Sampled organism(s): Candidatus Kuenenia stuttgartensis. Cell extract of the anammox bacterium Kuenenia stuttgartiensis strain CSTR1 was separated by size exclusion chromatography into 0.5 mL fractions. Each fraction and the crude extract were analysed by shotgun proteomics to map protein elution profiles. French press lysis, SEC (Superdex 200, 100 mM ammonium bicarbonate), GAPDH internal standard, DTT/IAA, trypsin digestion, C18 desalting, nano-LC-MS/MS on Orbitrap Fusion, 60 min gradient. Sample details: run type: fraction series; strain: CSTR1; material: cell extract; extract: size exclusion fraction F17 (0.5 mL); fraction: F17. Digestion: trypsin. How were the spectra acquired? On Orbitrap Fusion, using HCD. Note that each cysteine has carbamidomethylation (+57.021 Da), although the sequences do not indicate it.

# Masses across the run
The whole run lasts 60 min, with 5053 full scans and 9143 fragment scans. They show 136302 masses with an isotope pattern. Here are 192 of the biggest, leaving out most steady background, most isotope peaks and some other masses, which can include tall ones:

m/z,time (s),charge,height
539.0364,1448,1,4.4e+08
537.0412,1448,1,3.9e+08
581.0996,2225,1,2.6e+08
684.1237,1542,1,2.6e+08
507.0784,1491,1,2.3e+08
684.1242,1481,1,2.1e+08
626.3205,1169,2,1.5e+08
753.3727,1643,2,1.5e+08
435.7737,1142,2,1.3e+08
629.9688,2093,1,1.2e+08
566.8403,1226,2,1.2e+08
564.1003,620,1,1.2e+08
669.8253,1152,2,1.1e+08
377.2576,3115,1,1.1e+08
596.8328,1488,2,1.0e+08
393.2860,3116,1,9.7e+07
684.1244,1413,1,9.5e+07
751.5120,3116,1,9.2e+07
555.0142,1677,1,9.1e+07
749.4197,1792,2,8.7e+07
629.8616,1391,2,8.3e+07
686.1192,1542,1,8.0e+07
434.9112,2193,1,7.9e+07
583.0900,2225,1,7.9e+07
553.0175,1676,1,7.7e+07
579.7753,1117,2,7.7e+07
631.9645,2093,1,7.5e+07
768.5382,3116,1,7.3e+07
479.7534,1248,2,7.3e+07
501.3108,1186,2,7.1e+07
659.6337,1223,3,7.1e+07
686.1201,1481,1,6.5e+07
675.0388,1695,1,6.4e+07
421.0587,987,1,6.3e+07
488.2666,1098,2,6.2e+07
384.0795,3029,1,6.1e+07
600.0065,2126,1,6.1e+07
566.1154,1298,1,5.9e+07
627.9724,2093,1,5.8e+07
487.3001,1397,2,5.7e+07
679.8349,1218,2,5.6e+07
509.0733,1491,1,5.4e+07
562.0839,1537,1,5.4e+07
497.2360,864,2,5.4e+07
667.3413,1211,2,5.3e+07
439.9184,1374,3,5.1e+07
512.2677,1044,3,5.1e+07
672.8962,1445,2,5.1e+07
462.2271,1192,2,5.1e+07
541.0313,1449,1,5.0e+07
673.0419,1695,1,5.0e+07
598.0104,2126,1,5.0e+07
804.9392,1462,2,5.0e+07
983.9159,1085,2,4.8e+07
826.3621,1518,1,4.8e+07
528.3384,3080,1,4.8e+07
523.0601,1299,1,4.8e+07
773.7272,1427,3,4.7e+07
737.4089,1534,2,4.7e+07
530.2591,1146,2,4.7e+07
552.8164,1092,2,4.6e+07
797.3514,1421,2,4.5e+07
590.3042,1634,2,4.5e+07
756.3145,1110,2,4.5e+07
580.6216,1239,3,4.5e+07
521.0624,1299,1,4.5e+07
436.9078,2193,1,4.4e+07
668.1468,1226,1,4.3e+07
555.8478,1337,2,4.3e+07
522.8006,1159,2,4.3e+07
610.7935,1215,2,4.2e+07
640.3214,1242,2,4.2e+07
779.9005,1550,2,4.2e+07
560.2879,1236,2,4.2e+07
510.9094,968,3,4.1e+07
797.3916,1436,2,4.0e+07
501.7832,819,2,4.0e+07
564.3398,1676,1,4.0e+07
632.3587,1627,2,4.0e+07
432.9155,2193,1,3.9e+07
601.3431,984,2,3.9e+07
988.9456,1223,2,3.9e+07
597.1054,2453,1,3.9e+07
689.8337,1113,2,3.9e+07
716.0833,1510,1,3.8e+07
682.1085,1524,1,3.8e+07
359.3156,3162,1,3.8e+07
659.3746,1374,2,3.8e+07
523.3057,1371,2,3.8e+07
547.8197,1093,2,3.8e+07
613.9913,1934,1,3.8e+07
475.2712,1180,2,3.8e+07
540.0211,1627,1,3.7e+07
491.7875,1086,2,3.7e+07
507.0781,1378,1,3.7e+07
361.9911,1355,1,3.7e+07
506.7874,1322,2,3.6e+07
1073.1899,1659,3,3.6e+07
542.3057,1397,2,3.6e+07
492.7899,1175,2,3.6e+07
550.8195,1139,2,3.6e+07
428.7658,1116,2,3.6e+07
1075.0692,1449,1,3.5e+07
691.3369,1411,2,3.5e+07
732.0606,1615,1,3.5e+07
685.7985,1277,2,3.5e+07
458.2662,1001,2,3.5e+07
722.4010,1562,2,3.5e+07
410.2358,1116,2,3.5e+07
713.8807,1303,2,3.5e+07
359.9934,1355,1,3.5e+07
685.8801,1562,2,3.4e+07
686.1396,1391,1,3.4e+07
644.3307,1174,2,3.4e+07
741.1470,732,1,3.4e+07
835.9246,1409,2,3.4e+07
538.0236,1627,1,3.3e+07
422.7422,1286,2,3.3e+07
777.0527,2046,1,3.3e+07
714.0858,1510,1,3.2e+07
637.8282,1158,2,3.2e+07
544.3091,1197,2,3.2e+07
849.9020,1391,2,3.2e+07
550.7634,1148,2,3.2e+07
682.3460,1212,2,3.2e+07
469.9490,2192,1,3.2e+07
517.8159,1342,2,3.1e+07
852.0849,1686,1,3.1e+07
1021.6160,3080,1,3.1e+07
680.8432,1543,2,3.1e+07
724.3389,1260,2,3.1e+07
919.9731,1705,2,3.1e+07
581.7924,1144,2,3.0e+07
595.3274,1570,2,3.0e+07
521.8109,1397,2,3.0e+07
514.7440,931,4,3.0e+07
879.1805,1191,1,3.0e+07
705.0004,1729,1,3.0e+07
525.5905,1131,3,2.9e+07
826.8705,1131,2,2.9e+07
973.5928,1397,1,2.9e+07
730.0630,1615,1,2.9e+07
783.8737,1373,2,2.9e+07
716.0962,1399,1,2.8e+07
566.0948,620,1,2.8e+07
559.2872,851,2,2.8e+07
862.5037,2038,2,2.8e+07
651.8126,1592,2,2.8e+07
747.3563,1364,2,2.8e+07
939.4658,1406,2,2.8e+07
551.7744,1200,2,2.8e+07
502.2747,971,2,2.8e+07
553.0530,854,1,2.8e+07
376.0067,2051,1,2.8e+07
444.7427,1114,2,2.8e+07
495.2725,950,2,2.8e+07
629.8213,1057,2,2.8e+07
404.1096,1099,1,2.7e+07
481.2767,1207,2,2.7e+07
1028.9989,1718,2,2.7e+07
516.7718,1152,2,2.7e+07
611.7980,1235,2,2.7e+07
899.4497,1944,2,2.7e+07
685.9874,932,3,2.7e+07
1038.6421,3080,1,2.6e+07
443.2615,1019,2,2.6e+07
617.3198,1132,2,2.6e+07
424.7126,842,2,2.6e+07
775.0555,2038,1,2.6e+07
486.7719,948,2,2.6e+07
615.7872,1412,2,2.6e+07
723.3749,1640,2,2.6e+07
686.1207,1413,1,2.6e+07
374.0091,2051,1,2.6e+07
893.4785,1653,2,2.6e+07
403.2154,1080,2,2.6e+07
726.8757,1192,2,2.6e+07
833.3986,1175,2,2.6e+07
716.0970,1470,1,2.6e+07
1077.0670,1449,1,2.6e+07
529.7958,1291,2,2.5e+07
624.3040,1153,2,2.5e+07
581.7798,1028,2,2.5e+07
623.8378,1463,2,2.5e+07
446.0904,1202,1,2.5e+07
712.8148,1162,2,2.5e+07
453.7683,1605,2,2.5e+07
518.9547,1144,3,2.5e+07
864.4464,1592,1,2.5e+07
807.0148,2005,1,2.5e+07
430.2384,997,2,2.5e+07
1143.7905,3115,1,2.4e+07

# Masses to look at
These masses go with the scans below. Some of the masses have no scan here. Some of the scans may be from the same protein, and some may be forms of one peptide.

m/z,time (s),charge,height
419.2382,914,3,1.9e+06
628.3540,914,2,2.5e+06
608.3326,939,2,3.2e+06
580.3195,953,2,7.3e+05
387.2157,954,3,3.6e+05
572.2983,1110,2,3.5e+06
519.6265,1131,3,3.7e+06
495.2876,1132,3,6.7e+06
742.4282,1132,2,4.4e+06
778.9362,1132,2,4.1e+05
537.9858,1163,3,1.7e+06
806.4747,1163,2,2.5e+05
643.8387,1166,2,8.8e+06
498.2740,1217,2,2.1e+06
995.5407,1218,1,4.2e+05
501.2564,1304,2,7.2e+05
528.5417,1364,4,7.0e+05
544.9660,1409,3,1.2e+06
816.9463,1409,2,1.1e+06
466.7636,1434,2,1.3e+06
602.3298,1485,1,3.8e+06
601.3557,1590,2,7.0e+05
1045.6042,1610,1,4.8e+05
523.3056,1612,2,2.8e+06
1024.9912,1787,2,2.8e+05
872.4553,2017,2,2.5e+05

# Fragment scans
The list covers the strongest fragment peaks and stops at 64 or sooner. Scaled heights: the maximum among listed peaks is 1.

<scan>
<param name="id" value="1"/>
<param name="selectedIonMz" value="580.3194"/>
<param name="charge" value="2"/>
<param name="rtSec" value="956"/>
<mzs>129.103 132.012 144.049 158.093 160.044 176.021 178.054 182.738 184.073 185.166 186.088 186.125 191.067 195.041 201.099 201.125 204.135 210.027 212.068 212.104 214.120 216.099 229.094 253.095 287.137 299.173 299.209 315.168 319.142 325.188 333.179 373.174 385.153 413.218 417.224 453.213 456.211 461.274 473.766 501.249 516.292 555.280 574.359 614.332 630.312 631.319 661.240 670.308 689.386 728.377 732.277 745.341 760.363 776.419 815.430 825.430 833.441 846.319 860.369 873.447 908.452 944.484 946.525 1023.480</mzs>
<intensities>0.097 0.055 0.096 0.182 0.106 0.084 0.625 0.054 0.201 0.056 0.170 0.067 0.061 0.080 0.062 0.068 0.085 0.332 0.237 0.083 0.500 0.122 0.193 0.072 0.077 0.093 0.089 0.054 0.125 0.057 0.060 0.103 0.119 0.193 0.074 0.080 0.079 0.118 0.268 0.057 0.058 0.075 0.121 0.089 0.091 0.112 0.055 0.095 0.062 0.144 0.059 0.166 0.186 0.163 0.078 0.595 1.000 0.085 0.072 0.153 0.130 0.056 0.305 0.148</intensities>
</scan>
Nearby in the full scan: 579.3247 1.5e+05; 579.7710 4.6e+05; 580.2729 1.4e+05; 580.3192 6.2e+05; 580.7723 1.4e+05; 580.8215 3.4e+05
Fragment annotation:
204.135	y2 +GK
333.179	y3 +E
461.274	y4 +K
574.359	y5 +I
689.386	y6 +D
776.419	y7 +S
833.441	y8 +G
417.224	y8²⁺
946.525	y9 +I
473.766	y9²⁺
214.120	b3 +GGV
129.103	y1-H2O
315.168	y3-H2O
815.430	y8-H2O
186.125	a3
373.174	IGSD internal
Candidate: GGVIGSDIKEGK
Confidence: 0.99

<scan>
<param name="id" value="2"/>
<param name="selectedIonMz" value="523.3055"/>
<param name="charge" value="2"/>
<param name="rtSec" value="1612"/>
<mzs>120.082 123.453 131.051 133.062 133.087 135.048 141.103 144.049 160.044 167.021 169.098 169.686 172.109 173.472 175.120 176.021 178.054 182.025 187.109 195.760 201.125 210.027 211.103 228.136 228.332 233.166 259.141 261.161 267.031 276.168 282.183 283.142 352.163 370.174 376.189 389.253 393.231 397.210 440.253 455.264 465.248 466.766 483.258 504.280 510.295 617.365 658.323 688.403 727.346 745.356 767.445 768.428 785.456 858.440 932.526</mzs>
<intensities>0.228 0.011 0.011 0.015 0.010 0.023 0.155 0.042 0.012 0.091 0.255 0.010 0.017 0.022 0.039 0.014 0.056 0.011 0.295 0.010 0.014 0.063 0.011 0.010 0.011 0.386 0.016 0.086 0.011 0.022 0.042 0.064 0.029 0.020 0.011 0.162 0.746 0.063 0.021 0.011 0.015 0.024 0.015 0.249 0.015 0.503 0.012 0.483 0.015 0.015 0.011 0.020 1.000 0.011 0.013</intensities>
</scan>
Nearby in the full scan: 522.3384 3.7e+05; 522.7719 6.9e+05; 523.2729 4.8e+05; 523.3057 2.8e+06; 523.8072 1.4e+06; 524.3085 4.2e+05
Fragment annotation:
175.120	y1 +R
276.168	y2 +T
389.253	y3 +I
504.280	y4 +D
617.365	y5 +I
688.403	y6 +A
785.456	y7 +P
393.231	y7²⁺
932.526	y8 +F
466.766	y8²⁺
261.161	b2 +LF
259.141	y2-NH3
767.445	y7-H2O
768.428	y7-NH3
233.166	a2
141.103	PA-CO internal
169.098	PA internal
282.183	PAI internal
397.210	PAID internal
510.295	PAIDI internal
120.082	imm(F)
Candidate: LFPAIDITR
Confidence: 0.99

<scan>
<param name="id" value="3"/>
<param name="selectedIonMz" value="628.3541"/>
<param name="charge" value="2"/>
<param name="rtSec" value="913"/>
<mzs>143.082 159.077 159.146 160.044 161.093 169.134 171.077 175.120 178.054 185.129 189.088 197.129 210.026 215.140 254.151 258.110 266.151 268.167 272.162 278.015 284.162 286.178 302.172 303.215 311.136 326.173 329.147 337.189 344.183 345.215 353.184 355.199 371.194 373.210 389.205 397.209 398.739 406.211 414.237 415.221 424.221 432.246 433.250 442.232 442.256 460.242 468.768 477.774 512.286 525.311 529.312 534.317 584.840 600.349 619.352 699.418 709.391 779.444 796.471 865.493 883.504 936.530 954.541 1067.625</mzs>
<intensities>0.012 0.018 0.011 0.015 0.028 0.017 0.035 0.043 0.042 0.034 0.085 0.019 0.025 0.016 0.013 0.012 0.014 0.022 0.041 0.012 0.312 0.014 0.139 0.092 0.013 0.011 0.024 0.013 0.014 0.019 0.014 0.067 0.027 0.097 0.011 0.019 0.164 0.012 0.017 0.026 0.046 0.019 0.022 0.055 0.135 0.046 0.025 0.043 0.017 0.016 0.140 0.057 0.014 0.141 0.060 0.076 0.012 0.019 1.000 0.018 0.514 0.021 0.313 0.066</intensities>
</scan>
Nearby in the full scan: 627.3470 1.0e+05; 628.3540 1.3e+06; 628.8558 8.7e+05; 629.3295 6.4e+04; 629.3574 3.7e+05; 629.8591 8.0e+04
Fragment annotation:
175.120	y1 +R
303.215	y2 +K
529.312	y4 +PE
600.349	y5 +A
699.418	y6 +V
796.471	y7 +P
398.739	y7²⁺
883.504	y8 +S
442.256	y8²⁺
954.541	y9 +A
477.774	y9²⁺
1067.625	y10 +L
534.317	y10²⁺
584.840	y11²⁺ +T
189.088	b2 +ST
302.172	b3 +L
373.210	b4 +A
460.242	b5 +S
512.286	y4-NH3
779.444	y7-NH3
865.493	y8-H2O
433.250	y8-H2O²⁺
936.530	y9-H2O
468.768	y9-H2O²⁺
525.311	y10-H2O²⁺
171.077	b2-H2O
284.162	b3-H2O
355.199	b4-H2O
442.232	b5-H2O
709.391	b8-H2O
161.093	a2
345.215	a4
432.246	a5
619.352	parent-H2O²⁺
159.077	AS internal
169.134	PV-CO internal
185.129	LA internal
197.129	PV internal
215.140	TL internal
254.151	LAS-H2O internal
268.167	PVA internal
272.162	LAS internal
286.178	TLA internal
397.209	VAPE internal
Candidate: STLASPVAPEKR
Confidence: 0.99

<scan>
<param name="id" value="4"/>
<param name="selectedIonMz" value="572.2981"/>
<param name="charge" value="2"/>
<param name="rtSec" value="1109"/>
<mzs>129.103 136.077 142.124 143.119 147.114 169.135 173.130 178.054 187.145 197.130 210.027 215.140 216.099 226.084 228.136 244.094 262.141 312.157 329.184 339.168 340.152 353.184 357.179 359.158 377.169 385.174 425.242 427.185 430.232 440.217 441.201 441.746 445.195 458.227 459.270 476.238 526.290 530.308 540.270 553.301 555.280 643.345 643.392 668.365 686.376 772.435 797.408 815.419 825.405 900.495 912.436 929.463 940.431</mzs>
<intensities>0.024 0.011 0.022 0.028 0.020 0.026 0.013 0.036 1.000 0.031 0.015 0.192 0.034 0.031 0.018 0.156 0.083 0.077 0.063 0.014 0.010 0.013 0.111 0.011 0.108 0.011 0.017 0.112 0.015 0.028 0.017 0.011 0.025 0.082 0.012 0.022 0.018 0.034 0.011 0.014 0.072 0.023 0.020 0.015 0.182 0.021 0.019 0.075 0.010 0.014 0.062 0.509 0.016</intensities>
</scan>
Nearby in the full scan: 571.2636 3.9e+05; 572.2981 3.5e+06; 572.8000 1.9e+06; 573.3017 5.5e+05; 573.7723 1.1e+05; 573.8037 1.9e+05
Fragment annotation:
147.114	y1 +K
262.141	y2 +D
377.169	y3 +D
476.238	y4 +V
686.376	y6 +IP
815.419	y7 +E
929.463	y8 +N
215.140	b2 +TI
329.184	b3 +N
458.227	b4 +E
668.365	b6 +IP
129.103	y1-H2O
359.158	y3-H2O
555.280	y5-H2O
797.408	y7-H2O
912.436	y8-NH3
197.130	b2-H2O
312.157	b3-NH3
440.217	b4-H2O
441.201	b4-NH3
553.301	b5-H2O
187.145	a2
430.232	a4
216.099	NE-CO internal
226.084	NE-H2O internal
228.136	IN internal
244.094	NE internal
339.168	INE-H2O internal
357.179	INE internal
425.242	IPVD internal
427.185	PVDD internal
Candidate: TINEIPVDDK
Confidence: 0.99

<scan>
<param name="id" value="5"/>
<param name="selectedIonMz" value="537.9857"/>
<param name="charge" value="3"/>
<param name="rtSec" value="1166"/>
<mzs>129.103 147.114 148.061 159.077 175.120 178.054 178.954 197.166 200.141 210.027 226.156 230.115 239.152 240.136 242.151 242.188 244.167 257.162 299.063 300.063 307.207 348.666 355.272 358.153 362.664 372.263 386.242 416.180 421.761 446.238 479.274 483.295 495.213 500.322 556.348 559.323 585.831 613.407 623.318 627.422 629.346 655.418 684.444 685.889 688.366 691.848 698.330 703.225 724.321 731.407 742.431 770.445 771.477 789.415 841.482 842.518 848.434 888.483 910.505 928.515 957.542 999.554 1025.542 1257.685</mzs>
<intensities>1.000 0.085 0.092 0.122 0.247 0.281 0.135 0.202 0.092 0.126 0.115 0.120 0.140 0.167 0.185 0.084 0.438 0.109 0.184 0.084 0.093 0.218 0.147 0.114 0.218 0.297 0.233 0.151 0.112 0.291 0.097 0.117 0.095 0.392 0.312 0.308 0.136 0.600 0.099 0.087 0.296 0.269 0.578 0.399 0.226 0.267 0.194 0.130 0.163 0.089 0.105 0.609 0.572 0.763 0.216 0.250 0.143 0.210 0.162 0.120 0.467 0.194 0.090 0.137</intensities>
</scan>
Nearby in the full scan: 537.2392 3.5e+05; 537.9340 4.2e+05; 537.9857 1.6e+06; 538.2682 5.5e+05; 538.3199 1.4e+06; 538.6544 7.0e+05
Fragment annotation:
147.114	y1 +K
244.167	y2 +P
372.263	y3 +K
500.322	y4 +Q
613.407	y5 +L
307.207	y5²⁺
684.444	y6 +A
771.477	y7 +S
386.242	y7²⁺
842.518	y8 +A
421.761	y8²⁺
957.542	y9 +D
479.274	y9²⁺
585.831	y12²⁺ +GGV
1257.685	y13 +S
629.346	y13²⁺
685.889	y14²⁺ +L
742.431	y15²⁺ +I
242.188	b2 +KI
355.272	b3 +L
556.348	b6 +SGG
655.418	b7 +V
770.445	b8 +D
841.482	b9 +A
928.515	b10 +S
999.554	b11 +A
129.103	y1-H2O
226.156	y2-H2O
483.295	y4-NH3
242.151	y4-NH3²⁺
910.505	b10-H2O
627.422	a7
159.077	AS internal
230.115	ASA internal
257.162	QK internal
Candidate: KILSGGVDASALQKPK
Confidence: 0.99

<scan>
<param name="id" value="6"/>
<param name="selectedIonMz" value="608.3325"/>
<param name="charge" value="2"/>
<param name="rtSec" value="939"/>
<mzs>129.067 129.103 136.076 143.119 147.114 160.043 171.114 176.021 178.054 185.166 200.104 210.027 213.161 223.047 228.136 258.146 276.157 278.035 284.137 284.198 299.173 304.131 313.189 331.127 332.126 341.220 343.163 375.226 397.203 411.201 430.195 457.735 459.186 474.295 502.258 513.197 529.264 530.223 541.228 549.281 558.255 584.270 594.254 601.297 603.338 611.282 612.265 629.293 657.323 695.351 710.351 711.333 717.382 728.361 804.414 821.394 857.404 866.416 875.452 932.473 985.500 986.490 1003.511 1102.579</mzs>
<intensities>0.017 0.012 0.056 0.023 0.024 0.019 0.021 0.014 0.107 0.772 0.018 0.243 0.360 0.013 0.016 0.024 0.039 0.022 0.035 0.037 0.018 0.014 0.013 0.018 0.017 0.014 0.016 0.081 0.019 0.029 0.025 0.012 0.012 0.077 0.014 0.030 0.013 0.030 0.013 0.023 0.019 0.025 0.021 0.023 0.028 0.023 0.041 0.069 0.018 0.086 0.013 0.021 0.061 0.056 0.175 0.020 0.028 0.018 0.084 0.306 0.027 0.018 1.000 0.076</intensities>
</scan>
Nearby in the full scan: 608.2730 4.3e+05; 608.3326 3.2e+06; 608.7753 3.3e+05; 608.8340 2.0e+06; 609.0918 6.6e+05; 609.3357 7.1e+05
Fragment annotation:
147.114	y1 +K
276.157	y2 +E
375.226	y3 +V
474.295	y4 +V
603.338	y5 +E
717.382	y6 +N
804.414	y7 +S
875.452	y8 +A
932.473	y9 +G
1003.511	y10 +A
502.258	y10²⁺
1102.579	y11 +V
213.161	b2 +IV
284.198	b3 +A
341.220	b4 +G
129.103	y1-H2O
258.146	y2-H2O
457.735	y9-H2O²⁺
985.500	y10-H2O
986.490	y10-NH3
185.166	a2
129.067	AG internal
143.119	VA-CO internal
171.114	VA internal
200.104	AGA internal
228.136	VAG internal
299.173	VAGA internal
331.127	SNE internal
343.163	NEV internal
430.195	SNEV internal
Candidate: IVAGASNEVVEK
Confidence: 0.99

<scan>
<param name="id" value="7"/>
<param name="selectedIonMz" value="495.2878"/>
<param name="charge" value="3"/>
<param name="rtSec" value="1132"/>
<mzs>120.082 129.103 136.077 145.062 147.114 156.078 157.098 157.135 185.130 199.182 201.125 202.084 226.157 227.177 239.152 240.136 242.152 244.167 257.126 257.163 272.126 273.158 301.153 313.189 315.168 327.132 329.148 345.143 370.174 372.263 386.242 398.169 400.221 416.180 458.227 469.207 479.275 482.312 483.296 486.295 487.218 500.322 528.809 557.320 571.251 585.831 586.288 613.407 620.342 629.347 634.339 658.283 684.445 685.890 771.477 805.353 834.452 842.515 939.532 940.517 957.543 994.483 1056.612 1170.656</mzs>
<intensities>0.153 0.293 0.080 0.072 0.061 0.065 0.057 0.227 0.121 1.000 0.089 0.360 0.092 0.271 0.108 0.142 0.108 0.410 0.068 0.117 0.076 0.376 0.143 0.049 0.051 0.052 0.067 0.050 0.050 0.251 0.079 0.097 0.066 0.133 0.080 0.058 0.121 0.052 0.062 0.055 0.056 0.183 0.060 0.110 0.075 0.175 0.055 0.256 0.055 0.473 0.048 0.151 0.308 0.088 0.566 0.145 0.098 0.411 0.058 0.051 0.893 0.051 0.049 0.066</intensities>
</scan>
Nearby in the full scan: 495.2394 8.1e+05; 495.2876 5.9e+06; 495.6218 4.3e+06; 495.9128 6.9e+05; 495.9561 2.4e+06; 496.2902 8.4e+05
Relative to scan 5, this peptide measures about 128.09 Da lighter. Recurring here: scan 5's y7, y7²⁺, y8, y9, y9²⁺, y12²⁺, y13²⁺ and y14²⁺. Shifted by that mass: scan 5's b3 to 227.177 (b2 here).
Fragment annotation:
147.114	y1 +K
244.167	y2 +P
372.263	y3 +K
500.322	y4 +Q
613.407	y5 +L
684.445	y6 +A
771.477	y7 +S
386.242	y7²⁺
842.515	y8 +A
957.543	y9 +D
479.275	y9²⁺
1056.612	y10 +V
528.809	y10²⁺
557.320	y11²⁺ +G
1170.656	y12 +G
585.831	y12²⁺
629.347	y13²⁺ +S
685.890	y14²⁺ +L
227.177	b2 +IL
129.103	y1-H2O
226.157	y2-H2O
482.312	y4-H2O
483.296	y4-NH3
242.152	y4-NH3²⁺
939.532	y9-H2O
940.517	y9-NH3
620.342	y13-H2O²⁺
199.182	a2
145.062	SG internal
157.098	GV internal
157.135	AL-CO internal
185.130	AL internal
201.125	LS internal
202.084	SGG internal
257.163	QK internal
272.126	GVD internal
301.153	SGGV internal
313.189	ALQ internal
315.168	LSGG internal
329.148	GGVD internal
345.143	DASA internal
400.221	SALQ internal
Candidate: ILSGGVDASALQKPK
Confidence: 0.99

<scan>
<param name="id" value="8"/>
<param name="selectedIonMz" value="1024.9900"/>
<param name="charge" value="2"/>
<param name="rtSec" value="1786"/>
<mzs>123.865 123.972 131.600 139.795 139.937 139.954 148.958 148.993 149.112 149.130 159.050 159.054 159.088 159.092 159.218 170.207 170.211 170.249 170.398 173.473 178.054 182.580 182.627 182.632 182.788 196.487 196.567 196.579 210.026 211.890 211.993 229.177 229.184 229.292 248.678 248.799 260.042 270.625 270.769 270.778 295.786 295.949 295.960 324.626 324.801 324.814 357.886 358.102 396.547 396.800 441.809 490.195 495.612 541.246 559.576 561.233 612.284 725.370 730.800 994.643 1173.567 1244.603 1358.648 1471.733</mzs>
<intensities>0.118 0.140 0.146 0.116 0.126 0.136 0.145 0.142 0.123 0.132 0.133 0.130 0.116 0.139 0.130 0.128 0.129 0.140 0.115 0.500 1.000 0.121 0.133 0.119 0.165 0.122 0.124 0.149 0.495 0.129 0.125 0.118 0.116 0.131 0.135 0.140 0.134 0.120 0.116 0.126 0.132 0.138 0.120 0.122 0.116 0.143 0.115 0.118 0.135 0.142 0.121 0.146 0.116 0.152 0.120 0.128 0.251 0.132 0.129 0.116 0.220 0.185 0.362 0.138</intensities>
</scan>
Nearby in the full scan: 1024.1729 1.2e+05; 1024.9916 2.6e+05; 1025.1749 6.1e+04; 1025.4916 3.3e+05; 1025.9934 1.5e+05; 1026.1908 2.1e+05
Fragment annotation:
541.246	y4
612.284	y5 +A
725.370	y6 +L
1173.567	y10
1244.603	y11 +A
1358.648	y12 +N
1471.733	y13 +I
490.195	b5-NH3
561.233	b6-NH3
Candidate: YGTANAINAGDYLLACAYK
Confidence: 0.90

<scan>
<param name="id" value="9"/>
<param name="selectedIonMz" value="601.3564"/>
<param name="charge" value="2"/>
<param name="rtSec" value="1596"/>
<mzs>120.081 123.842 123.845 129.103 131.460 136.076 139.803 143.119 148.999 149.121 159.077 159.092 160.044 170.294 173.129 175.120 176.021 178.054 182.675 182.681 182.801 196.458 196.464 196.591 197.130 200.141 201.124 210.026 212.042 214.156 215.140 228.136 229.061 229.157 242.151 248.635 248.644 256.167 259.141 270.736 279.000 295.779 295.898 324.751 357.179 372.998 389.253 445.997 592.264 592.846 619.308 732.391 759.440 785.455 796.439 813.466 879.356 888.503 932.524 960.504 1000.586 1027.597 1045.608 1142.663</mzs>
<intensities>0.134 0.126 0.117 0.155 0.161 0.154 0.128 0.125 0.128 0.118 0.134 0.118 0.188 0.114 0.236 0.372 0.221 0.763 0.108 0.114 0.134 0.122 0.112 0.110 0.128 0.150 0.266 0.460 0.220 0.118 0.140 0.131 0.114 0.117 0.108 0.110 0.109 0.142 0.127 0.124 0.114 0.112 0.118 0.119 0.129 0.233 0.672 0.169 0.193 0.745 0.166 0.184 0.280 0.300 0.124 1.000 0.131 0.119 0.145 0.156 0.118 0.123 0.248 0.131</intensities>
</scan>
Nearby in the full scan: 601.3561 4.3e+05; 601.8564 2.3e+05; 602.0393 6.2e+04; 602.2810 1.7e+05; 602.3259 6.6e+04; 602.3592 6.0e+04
Compared with scan 2, the neutral mass is about 156.10 Da heavier. The peaks in common include scan 2's y1, y3, y7 and y8.
Fragment annotation:
175.120	y1 +R
389.253	y3 +IT
785.455	y7
932.524	y8 +F
1045.608	y9 +L
813.466	b7
1027.597	b9 +IT
259.141	y2-NH3
796.439	b7-NH3
592.846	parent-NH3²⁺
120.081	imm(F)
Candidate: RLFPAIDITR
Confidence: 0.99

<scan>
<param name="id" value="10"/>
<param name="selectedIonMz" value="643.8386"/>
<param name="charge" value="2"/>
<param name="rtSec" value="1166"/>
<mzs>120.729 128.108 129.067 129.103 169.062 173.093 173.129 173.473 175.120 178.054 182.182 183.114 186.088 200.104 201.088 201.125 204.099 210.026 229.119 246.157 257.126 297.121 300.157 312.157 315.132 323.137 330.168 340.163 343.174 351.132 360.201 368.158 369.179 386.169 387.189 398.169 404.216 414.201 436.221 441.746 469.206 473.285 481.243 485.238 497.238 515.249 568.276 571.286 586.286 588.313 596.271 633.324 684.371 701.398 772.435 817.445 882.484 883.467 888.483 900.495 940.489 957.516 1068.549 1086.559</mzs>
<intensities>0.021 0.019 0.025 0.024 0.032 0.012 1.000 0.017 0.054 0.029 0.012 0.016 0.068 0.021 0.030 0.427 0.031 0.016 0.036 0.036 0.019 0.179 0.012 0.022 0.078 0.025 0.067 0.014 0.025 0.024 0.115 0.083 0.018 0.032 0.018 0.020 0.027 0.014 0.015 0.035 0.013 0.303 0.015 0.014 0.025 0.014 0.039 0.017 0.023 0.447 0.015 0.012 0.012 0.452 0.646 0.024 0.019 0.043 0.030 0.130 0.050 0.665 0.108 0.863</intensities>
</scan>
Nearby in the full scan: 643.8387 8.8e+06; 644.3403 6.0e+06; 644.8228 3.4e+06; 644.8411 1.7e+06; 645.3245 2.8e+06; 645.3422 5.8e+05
Fragment annotation:
175.120	y1 +R
246.157	y2 +A
360.201	y3 +N
473.285	y4 +I
588.313	y5 +D
701.398	y6 +L
772.435	y7 +A
900.495	y8 +Q
957.516	y9 +G
1086.559	y10 +E
201.125	b2 +TV
330.168	b3 +E
387.189	b4 +G
515.249	b5 +Q
586.286	b6 +A
343.174	y3-NH3
571.286	y5-NH3
684.371	y6-NH3
882.484	y8-H2O
883.467	y8-NH3
441.746	y8-H2O²⁺
940.489	y9-NH3
1068.549	y10-H2O
183.114	b2-H2O
312.157	b3-H2O
369.179	b4-H2O
497.238	b5-H2O
568.276	b6-H2O
173.129	a2
186.088	GQ internal
200.104	QA internal
229.119	VE internal
257.126	GQA internal
297.121	EGQ-H2O internal
300.157	ALD internal
315.132	EGQ internal
386.169	EGQA internal
414.201	VEGQ internal
Candidate: TVEGQALDINAR
Confidence: 0.99

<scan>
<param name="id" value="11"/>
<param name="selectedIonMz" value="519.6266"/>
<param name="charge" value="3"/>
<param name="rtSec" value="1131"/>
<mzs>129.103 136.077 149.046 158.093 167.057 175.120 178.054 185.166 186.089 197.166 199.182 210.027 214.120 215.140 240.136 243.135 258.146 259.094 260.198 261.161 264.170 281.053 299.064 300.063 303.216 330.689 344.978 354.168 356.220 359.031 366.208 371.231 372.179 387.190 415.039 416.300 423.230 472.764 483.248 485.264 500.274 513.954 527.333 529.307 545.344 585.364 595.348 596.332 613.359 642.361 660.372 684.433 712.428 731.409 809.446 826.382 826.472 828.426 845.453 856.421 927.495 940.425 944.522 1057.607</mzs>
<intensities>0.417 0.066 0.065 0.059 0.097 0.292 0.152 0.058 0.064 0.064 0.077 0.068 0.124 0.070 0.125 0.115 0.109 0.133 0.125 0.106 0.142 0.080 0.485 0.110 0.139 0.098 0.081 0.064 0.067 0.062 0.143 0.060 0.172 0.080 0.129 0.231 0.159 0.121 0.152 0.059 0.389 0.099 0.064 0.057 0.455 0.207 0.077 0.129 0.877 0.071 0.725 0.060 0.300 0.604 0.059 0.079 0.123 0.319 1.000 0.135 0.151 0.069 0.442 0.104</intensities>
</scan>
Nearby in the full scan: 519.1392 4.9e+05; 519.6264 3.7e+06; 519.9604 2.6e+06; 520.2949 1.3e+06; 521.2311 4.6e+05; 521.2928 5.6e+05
Fragment annotation:
175.120	y1 +R
303.216	y2 +K
416.300	y3 +I
545.344	y4 +E
660.372	y5 +D
330.689	y5²⁺
731.409	y6 +A
366.208	y6²⁺
845.453	y7 +N
423.230	y7²⁺
944.522	y8 +V
472.764	y8²⁺
1057.607	y9 +I
529.307	y9²⁺
258.146	b2 +KE
387.190	b3 +E
500.274	b4 +L
613.359	b5 +I
712.428	b6 +V
826.472	b7 +N
158.093	y1-NH3
527.333	y4-H2O
264.170	y4-H2O²⁺
642.361	y5-H2O
828.426	y7-NH3
927.495	y8-NH3
240.136	b2-H2O
483.248	b4-NH3
595.348	b5-H2O
596.332	b5-NH3
809.446	b7-NH3
585.364	a5
684.433	a6
513.954	parent-NH3³⁺
186.089	NA internal
214.120	VN internal
215.140	EL-CO internal
243.135	EL internal
259.094	EE internal
354.168	EEL-H2O internal
356.220	ELI internal
371.231	EIK internal
372.179	EEL internal
485.264	EELI internal
Candidate: KEELIVNADEIKR
Confidence: 0.99

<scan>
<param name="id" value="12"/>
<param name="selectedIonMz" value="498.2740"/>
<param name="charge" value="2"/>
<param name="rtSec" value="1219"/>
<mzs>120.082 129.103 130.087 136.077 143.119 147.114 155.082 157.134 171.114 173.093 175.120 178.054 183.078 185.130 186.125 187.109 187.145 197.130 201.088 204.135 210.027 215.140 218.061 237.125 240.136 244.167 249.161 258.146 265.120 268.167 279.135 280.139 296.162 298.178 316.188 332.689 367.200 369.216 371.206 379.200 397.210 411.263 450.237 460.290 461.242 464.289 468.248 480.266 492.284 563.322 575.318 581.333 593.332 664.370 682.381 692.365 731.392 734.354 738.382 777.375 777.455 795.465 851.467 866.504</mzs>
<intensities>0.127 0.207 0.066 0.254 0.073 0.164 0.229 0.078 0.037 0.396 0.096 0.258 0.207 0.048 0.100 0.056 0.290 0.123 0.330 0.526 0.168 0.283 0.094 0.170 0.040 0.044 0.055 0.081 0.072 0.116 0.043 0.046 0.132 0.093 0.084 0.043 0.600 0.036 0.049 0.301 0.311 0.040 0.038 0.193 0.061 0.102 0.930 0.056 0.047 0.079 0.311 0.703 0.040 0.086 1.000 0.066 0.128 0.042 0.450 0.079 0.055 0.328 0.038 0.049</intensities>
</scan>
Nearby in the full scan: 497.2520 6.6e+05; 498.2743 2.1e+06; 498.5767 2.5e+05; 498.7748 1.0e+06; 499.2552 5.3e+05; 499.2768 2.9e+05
Fragment annotation:
147.114	y1 +K
204.135	y2 +G
367.200	y3 +Y
468.248	y4 +T
581.333	y5 +L
682.381	y6 +T
795.465	y7 +L
866.504	y8 +A
201.088	b2 +EA
129.103	y1-H2O
130.087	y1-NH3
186.125	y2-H2O
187.109	y2-NH3
450.237	y4-H2O
563.322	y5-H2O
664.370	y6-H2O
332.689	y6-H2O²⁺
777.455	y7-H2O
183.078	b2-H2O
296.162	b3-H2O
397.210	b4-H2O
173.093	a2
157.134	AL-CO internal
185.130	AL internal
187.145	LT-CO internal
197.130	LT-H2O internal
215.140	LT internal
237.125	TY-CO internal
265.120	TY internal
298.178	TLT-H2O internal
316.188	TLT internal
136.077	imm(Y)
Candidate: EALTLTYGK
Confidence: 0.99

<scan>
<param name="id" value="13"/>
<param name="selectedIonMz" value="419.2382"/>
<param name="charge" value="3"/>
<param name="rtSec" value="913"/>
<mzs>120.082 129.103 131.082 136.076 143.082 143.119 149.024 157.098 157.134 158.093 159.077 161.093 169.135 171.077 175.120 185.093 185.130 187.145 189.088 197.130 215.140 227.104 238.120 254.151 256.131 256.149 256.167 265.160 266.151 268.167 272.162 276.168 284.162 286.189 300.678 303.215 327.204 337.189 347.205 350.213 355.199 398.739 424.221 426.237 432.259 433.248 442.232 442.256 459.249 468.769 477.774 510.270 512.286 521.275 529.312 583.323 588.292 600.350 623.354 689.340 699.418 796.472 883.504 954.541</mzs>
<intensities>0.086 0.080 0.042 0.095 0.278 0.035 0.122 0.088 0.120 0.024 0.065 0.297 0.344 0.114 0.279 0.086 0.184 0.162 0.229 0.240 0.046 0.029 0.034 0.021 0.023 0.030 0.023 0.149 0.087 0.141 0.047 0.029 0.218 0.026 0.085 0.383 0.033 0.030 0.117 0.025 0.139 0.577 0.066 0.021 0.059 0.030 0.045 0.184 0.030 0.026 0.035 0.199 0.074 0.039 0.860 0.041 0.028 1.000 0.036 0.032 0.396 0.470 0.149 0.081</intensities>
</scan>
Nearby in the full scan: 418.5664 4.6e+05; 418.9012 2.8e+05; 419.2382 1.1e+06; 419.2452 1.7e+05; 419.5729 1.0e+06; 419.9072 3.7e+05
The same neutral mass as scan 3, in a different charge state and at about the same time. The peaks in common include scan 3's y5, y6, y7, y7²⁺, y8, y8²⁺, y9 and y9²⁺.
Fragment annotation:
175.120	y1 +R
303.215	y2 +K
432.259	y3 +E
529.312	y4 +P
265.160	y4²⁺
600.350	y5 +A
300.678	y5²⁺
699.418	y6 +V
350.213	y6²⁺
796.472	y7 +P
398.739	y7²⁺
883.504	y8 +S
442.256	y8²⁺
954.541	y9 +A
477.774	y9²⁺
189.088	b2 +ST
158.093	y1-NH3
286.189	y2-NH3
512.286	y4-NH3
583.323	y5-NH3
433.248	y8-H2O²⁺
468.769	y9-H2O²⁺
171.077	b2-H2O
284.162	b3-H2O
355.199	b4-H2O
442.232	b5-H2O
161.093	a2
131.082	AS-CO internal
157.098	SP-CO internal
157.134	LA-CO internal
159.077	AS internal
169.135	PV-CO internal
185.093	SP internal
185.130	LA internal
187.145	TL-CO internal
197.130	PV internal
215.140	TL internal
227.104	PE internal
238.120	ASP-H2O internal
254.151	LAS-H2O internal
256.131	ASP internal
268.167	PVA internal
272.162	LAS internal
426.237	APEK internal
Candidate: STLASPVAPEKR
Confidence: 0.99

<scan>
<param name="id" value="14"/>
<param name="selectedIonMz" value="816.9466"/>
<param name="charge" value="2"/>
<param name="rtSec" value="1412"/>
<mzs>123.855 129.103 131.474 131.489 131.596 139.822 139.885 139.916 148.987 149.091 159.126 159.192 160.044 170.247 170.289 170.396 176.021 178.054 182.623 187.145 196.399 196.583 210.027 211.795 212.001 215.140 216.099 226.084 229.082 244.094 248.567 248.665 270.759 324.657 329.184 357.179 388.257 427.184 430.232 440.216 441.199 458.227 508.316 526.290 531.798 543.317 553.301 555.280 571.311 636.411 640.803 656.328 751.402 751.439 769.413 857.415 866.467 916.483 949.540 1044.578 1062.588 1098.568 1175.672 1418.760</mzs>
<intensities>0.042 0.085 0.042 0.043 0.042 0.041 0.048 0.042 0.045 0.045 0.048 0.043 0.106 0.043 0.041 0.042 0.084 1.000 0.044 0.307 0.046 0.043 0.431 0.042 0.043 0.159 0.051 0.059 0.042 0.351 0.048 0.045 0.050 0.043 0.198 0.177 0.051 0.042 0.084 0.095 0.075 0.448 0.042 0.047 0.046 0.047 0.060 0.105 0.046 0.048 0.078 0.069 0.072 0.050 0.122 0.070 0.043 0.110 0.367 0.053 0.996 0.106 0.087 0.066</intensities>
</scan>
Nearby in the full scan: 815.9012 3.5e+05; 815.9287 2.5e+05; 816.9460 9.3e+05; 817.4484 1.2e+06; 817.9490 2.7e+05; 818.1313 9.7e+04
Against scan 4, this peptide measures about 489.30 Da heavier. Shared peaks include that scan's b2, b3 and b4. Shifted by that mass: that scan's y1 to 636.411 (y5 here), y2 to 751.439 (y6 here), y3 to 866.467 (y7 here), y6 to 1175.672 (y10 here), y8 to 1418.760 (y12 here).
Fragment annotation:
508.316	y4
636.411	y5 +K
751.439	y6 +D
866.467	y7 +D
1062.588	y9 +PV
531.798	y9²⁺
1175.672	y10 +I
1418.760	y12 +NE
215.140	b2 +TI
329.184	b3 +N
458.227	b4 +E
571.311	b5 +I
129.103	y1-H2O
1044.578	y9-H2O
440.216	b4-H2O
441.199	b4-NH3
553.301	b5-H2O
187.145	a2
430.232	a4
543.317	a5
357.179	INE internal
427.184	PVDD internal
555.280	PVDDK internal
656.328	PVDDKT internal
Candidate: TINEIPVDDKTIFK
Confidence: 0.99

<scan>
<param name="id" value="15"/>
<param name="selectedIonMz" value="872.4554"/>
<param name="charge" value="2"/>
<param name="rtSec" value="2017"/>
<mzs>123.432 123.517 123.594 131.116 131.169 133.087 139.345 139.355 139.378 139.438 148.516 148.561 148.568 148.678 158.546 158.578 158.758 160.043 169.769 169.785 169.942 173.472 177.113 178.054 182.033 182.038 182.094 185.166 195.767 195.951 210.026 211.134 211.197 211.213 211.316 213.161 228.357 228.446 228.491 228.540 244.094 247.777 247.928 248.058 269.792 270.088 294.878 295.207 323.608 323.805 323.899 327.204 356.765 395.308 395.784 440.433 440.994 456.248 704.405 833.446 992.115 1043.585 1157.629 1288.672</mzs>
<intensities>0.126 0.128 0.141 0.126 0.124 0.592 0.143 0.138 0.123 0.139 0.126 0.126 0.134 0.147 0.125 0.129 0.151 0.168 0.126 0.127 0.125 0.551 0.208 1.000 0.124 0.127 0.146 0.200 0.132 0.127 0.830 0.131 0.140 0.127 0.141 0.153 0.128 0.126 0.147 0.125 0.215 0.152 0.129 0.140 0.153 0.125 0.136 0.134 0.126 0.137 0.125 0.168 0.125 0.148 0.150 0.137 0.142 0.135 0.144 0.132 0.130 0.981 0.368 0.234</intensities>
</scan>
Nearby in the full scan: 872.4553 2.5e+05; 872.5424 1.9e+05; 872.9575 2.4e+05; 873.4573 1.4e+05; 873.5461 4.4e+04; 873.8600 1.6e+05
Fragment annotation:
704.405	y6
833.446	y7 +E
1043.585	y9 +PI
1157.629	y10 +N
1288.672	y11 +M
213.161	b2 +VL
327.204	b3 +N
456.248	b4 +E
185.166	a2
Candidate: VLNEMNPIEAMELLK
Confidence: 0.99

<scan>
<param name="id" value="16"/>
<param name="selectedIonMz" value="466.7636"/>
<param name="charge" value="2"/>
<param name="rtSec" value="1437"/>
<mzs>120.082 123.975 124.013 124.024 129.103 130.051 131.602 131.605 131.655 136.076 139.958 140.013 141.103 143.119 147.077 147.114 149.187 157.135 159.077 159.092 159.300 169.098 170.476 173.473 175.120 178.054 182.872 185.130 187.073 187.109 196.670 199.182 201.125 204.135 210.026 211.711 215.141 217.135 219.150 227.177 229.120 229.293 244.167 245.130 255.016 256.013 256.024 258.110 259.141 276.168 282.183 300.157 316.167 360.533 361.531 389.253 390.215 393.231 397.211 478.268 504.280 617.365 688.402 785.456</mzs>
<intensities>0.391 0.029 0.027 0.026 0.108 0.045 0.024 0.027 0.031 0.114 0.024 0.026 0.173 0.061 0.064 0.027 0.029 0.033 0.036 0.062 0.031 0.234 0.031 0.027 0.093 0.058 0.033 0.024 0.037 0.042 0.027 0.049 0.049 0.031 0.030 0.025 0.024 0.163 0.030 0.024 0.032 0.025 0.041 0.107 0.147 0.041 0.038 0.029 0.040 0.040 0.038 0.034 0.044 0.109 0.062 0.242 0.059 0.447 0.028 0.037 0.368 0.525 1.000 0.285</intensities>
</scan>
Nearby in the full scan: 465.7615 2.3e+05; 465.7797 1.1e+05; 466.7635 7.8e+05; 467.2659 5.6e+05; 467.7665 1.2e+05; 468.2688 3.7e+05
Compared with scan 2, this peptide measures about 113.08 Da lighter. Recurring here: that scan's y1, y2, y3, y4, y5, y6, y7 and y7²⁺.
Fragment annotation:
175.120	y1 +R
276.168	y2 +T
389.253	y3 +I
504.280	y4 +D
617.365	y5 +I
688.402	y6 +A
785.456	y7 +P
393.231	y7²⁺
245.130	b2 +FP
316.167	b3 +A
259.141	y2-NH3
217.135	a2
141.103	PA-CO internal
157.135	AI-CO internal
169.098	PA internal
185.130	AI internal
201.125	ID-CO internal
215.141	IT internal
229.120	ID internal
282.183	PAI internal
300.157	AID internal
397.211	PAID internal
120.082	imm(F)
Candidate: FPAIDITR
Confidence: 0.99

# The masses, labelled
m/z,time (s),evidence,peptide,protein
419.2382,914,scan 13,STLASPVAPEKR,crtE
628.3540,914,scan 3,STLASPVAPEKR,crtE
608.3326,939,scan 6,IVAGASNEVVEK,crtE
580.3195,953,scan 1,GGVIGSDIKEGK,crtE
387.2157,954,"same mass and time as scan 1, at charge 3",GGVIGSDIKEGK,crtE
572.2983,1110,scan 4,TINEIPVDDK,crtE
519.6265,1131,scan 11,KEELIVNADEIKR,rho
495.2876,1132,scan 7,ILSGGVDASALQKPK,rho
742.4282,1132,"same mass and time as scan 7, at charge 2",ILSGGVDASALQKPK,rho
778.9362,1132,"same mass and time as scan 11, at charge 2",KEELIVNADEIKR,rho
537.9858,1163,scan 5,KILSGGVDASALQKPK,rho
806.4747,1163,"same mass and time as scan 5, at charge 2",KILSGGVDASALQKPK,rho
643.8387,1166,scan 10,TVEGQALDINAR,crtE
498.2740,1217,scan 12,EALTLTYGK,crtE
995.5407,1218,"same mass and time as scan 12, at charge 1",EALTLTYGK,crtE
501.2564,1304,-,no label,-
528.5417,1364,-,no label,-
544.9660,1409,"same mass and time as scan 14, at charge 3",TINEIPVDDKTIFK,crtE
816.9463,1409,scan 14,TINEIPVDDKTIFK,crtE
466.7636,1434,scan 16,FPAIDITR,rho
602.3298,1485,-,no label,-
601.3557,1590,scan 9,RLFPAIDITR,rho
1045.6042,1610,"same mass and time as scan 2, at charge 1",LFPAIDITR,rho
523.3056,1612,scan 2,LFPAIDITR,rho
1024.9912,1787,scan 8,YGTANAINAGDYLLACAYK,crtE
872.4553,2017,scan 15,VLNEMNPIEAMELLK,rho

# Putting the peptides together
- Scans 1, 3, 4, 6, 8, 10, 12, 13 and 14: 8 peptides of Octaprenyl-diphosphate synthase (crtE, Q1Q3K6, Kuenenia stuttgartiensis). These scans cover residues 101-131, 136-156, 187-198, 226-237 and 303-316 of its 327 residues.
- Scans 2, 5, 7, 9, 11, 15 and 16: 7 peptides of Transcription termination factor Rho (rho, Q1PUV0, Kuenenia stuttgartiensis). These scans cover residues 315-330, 385-394, 399-411 and 418-432 of its 453 residues.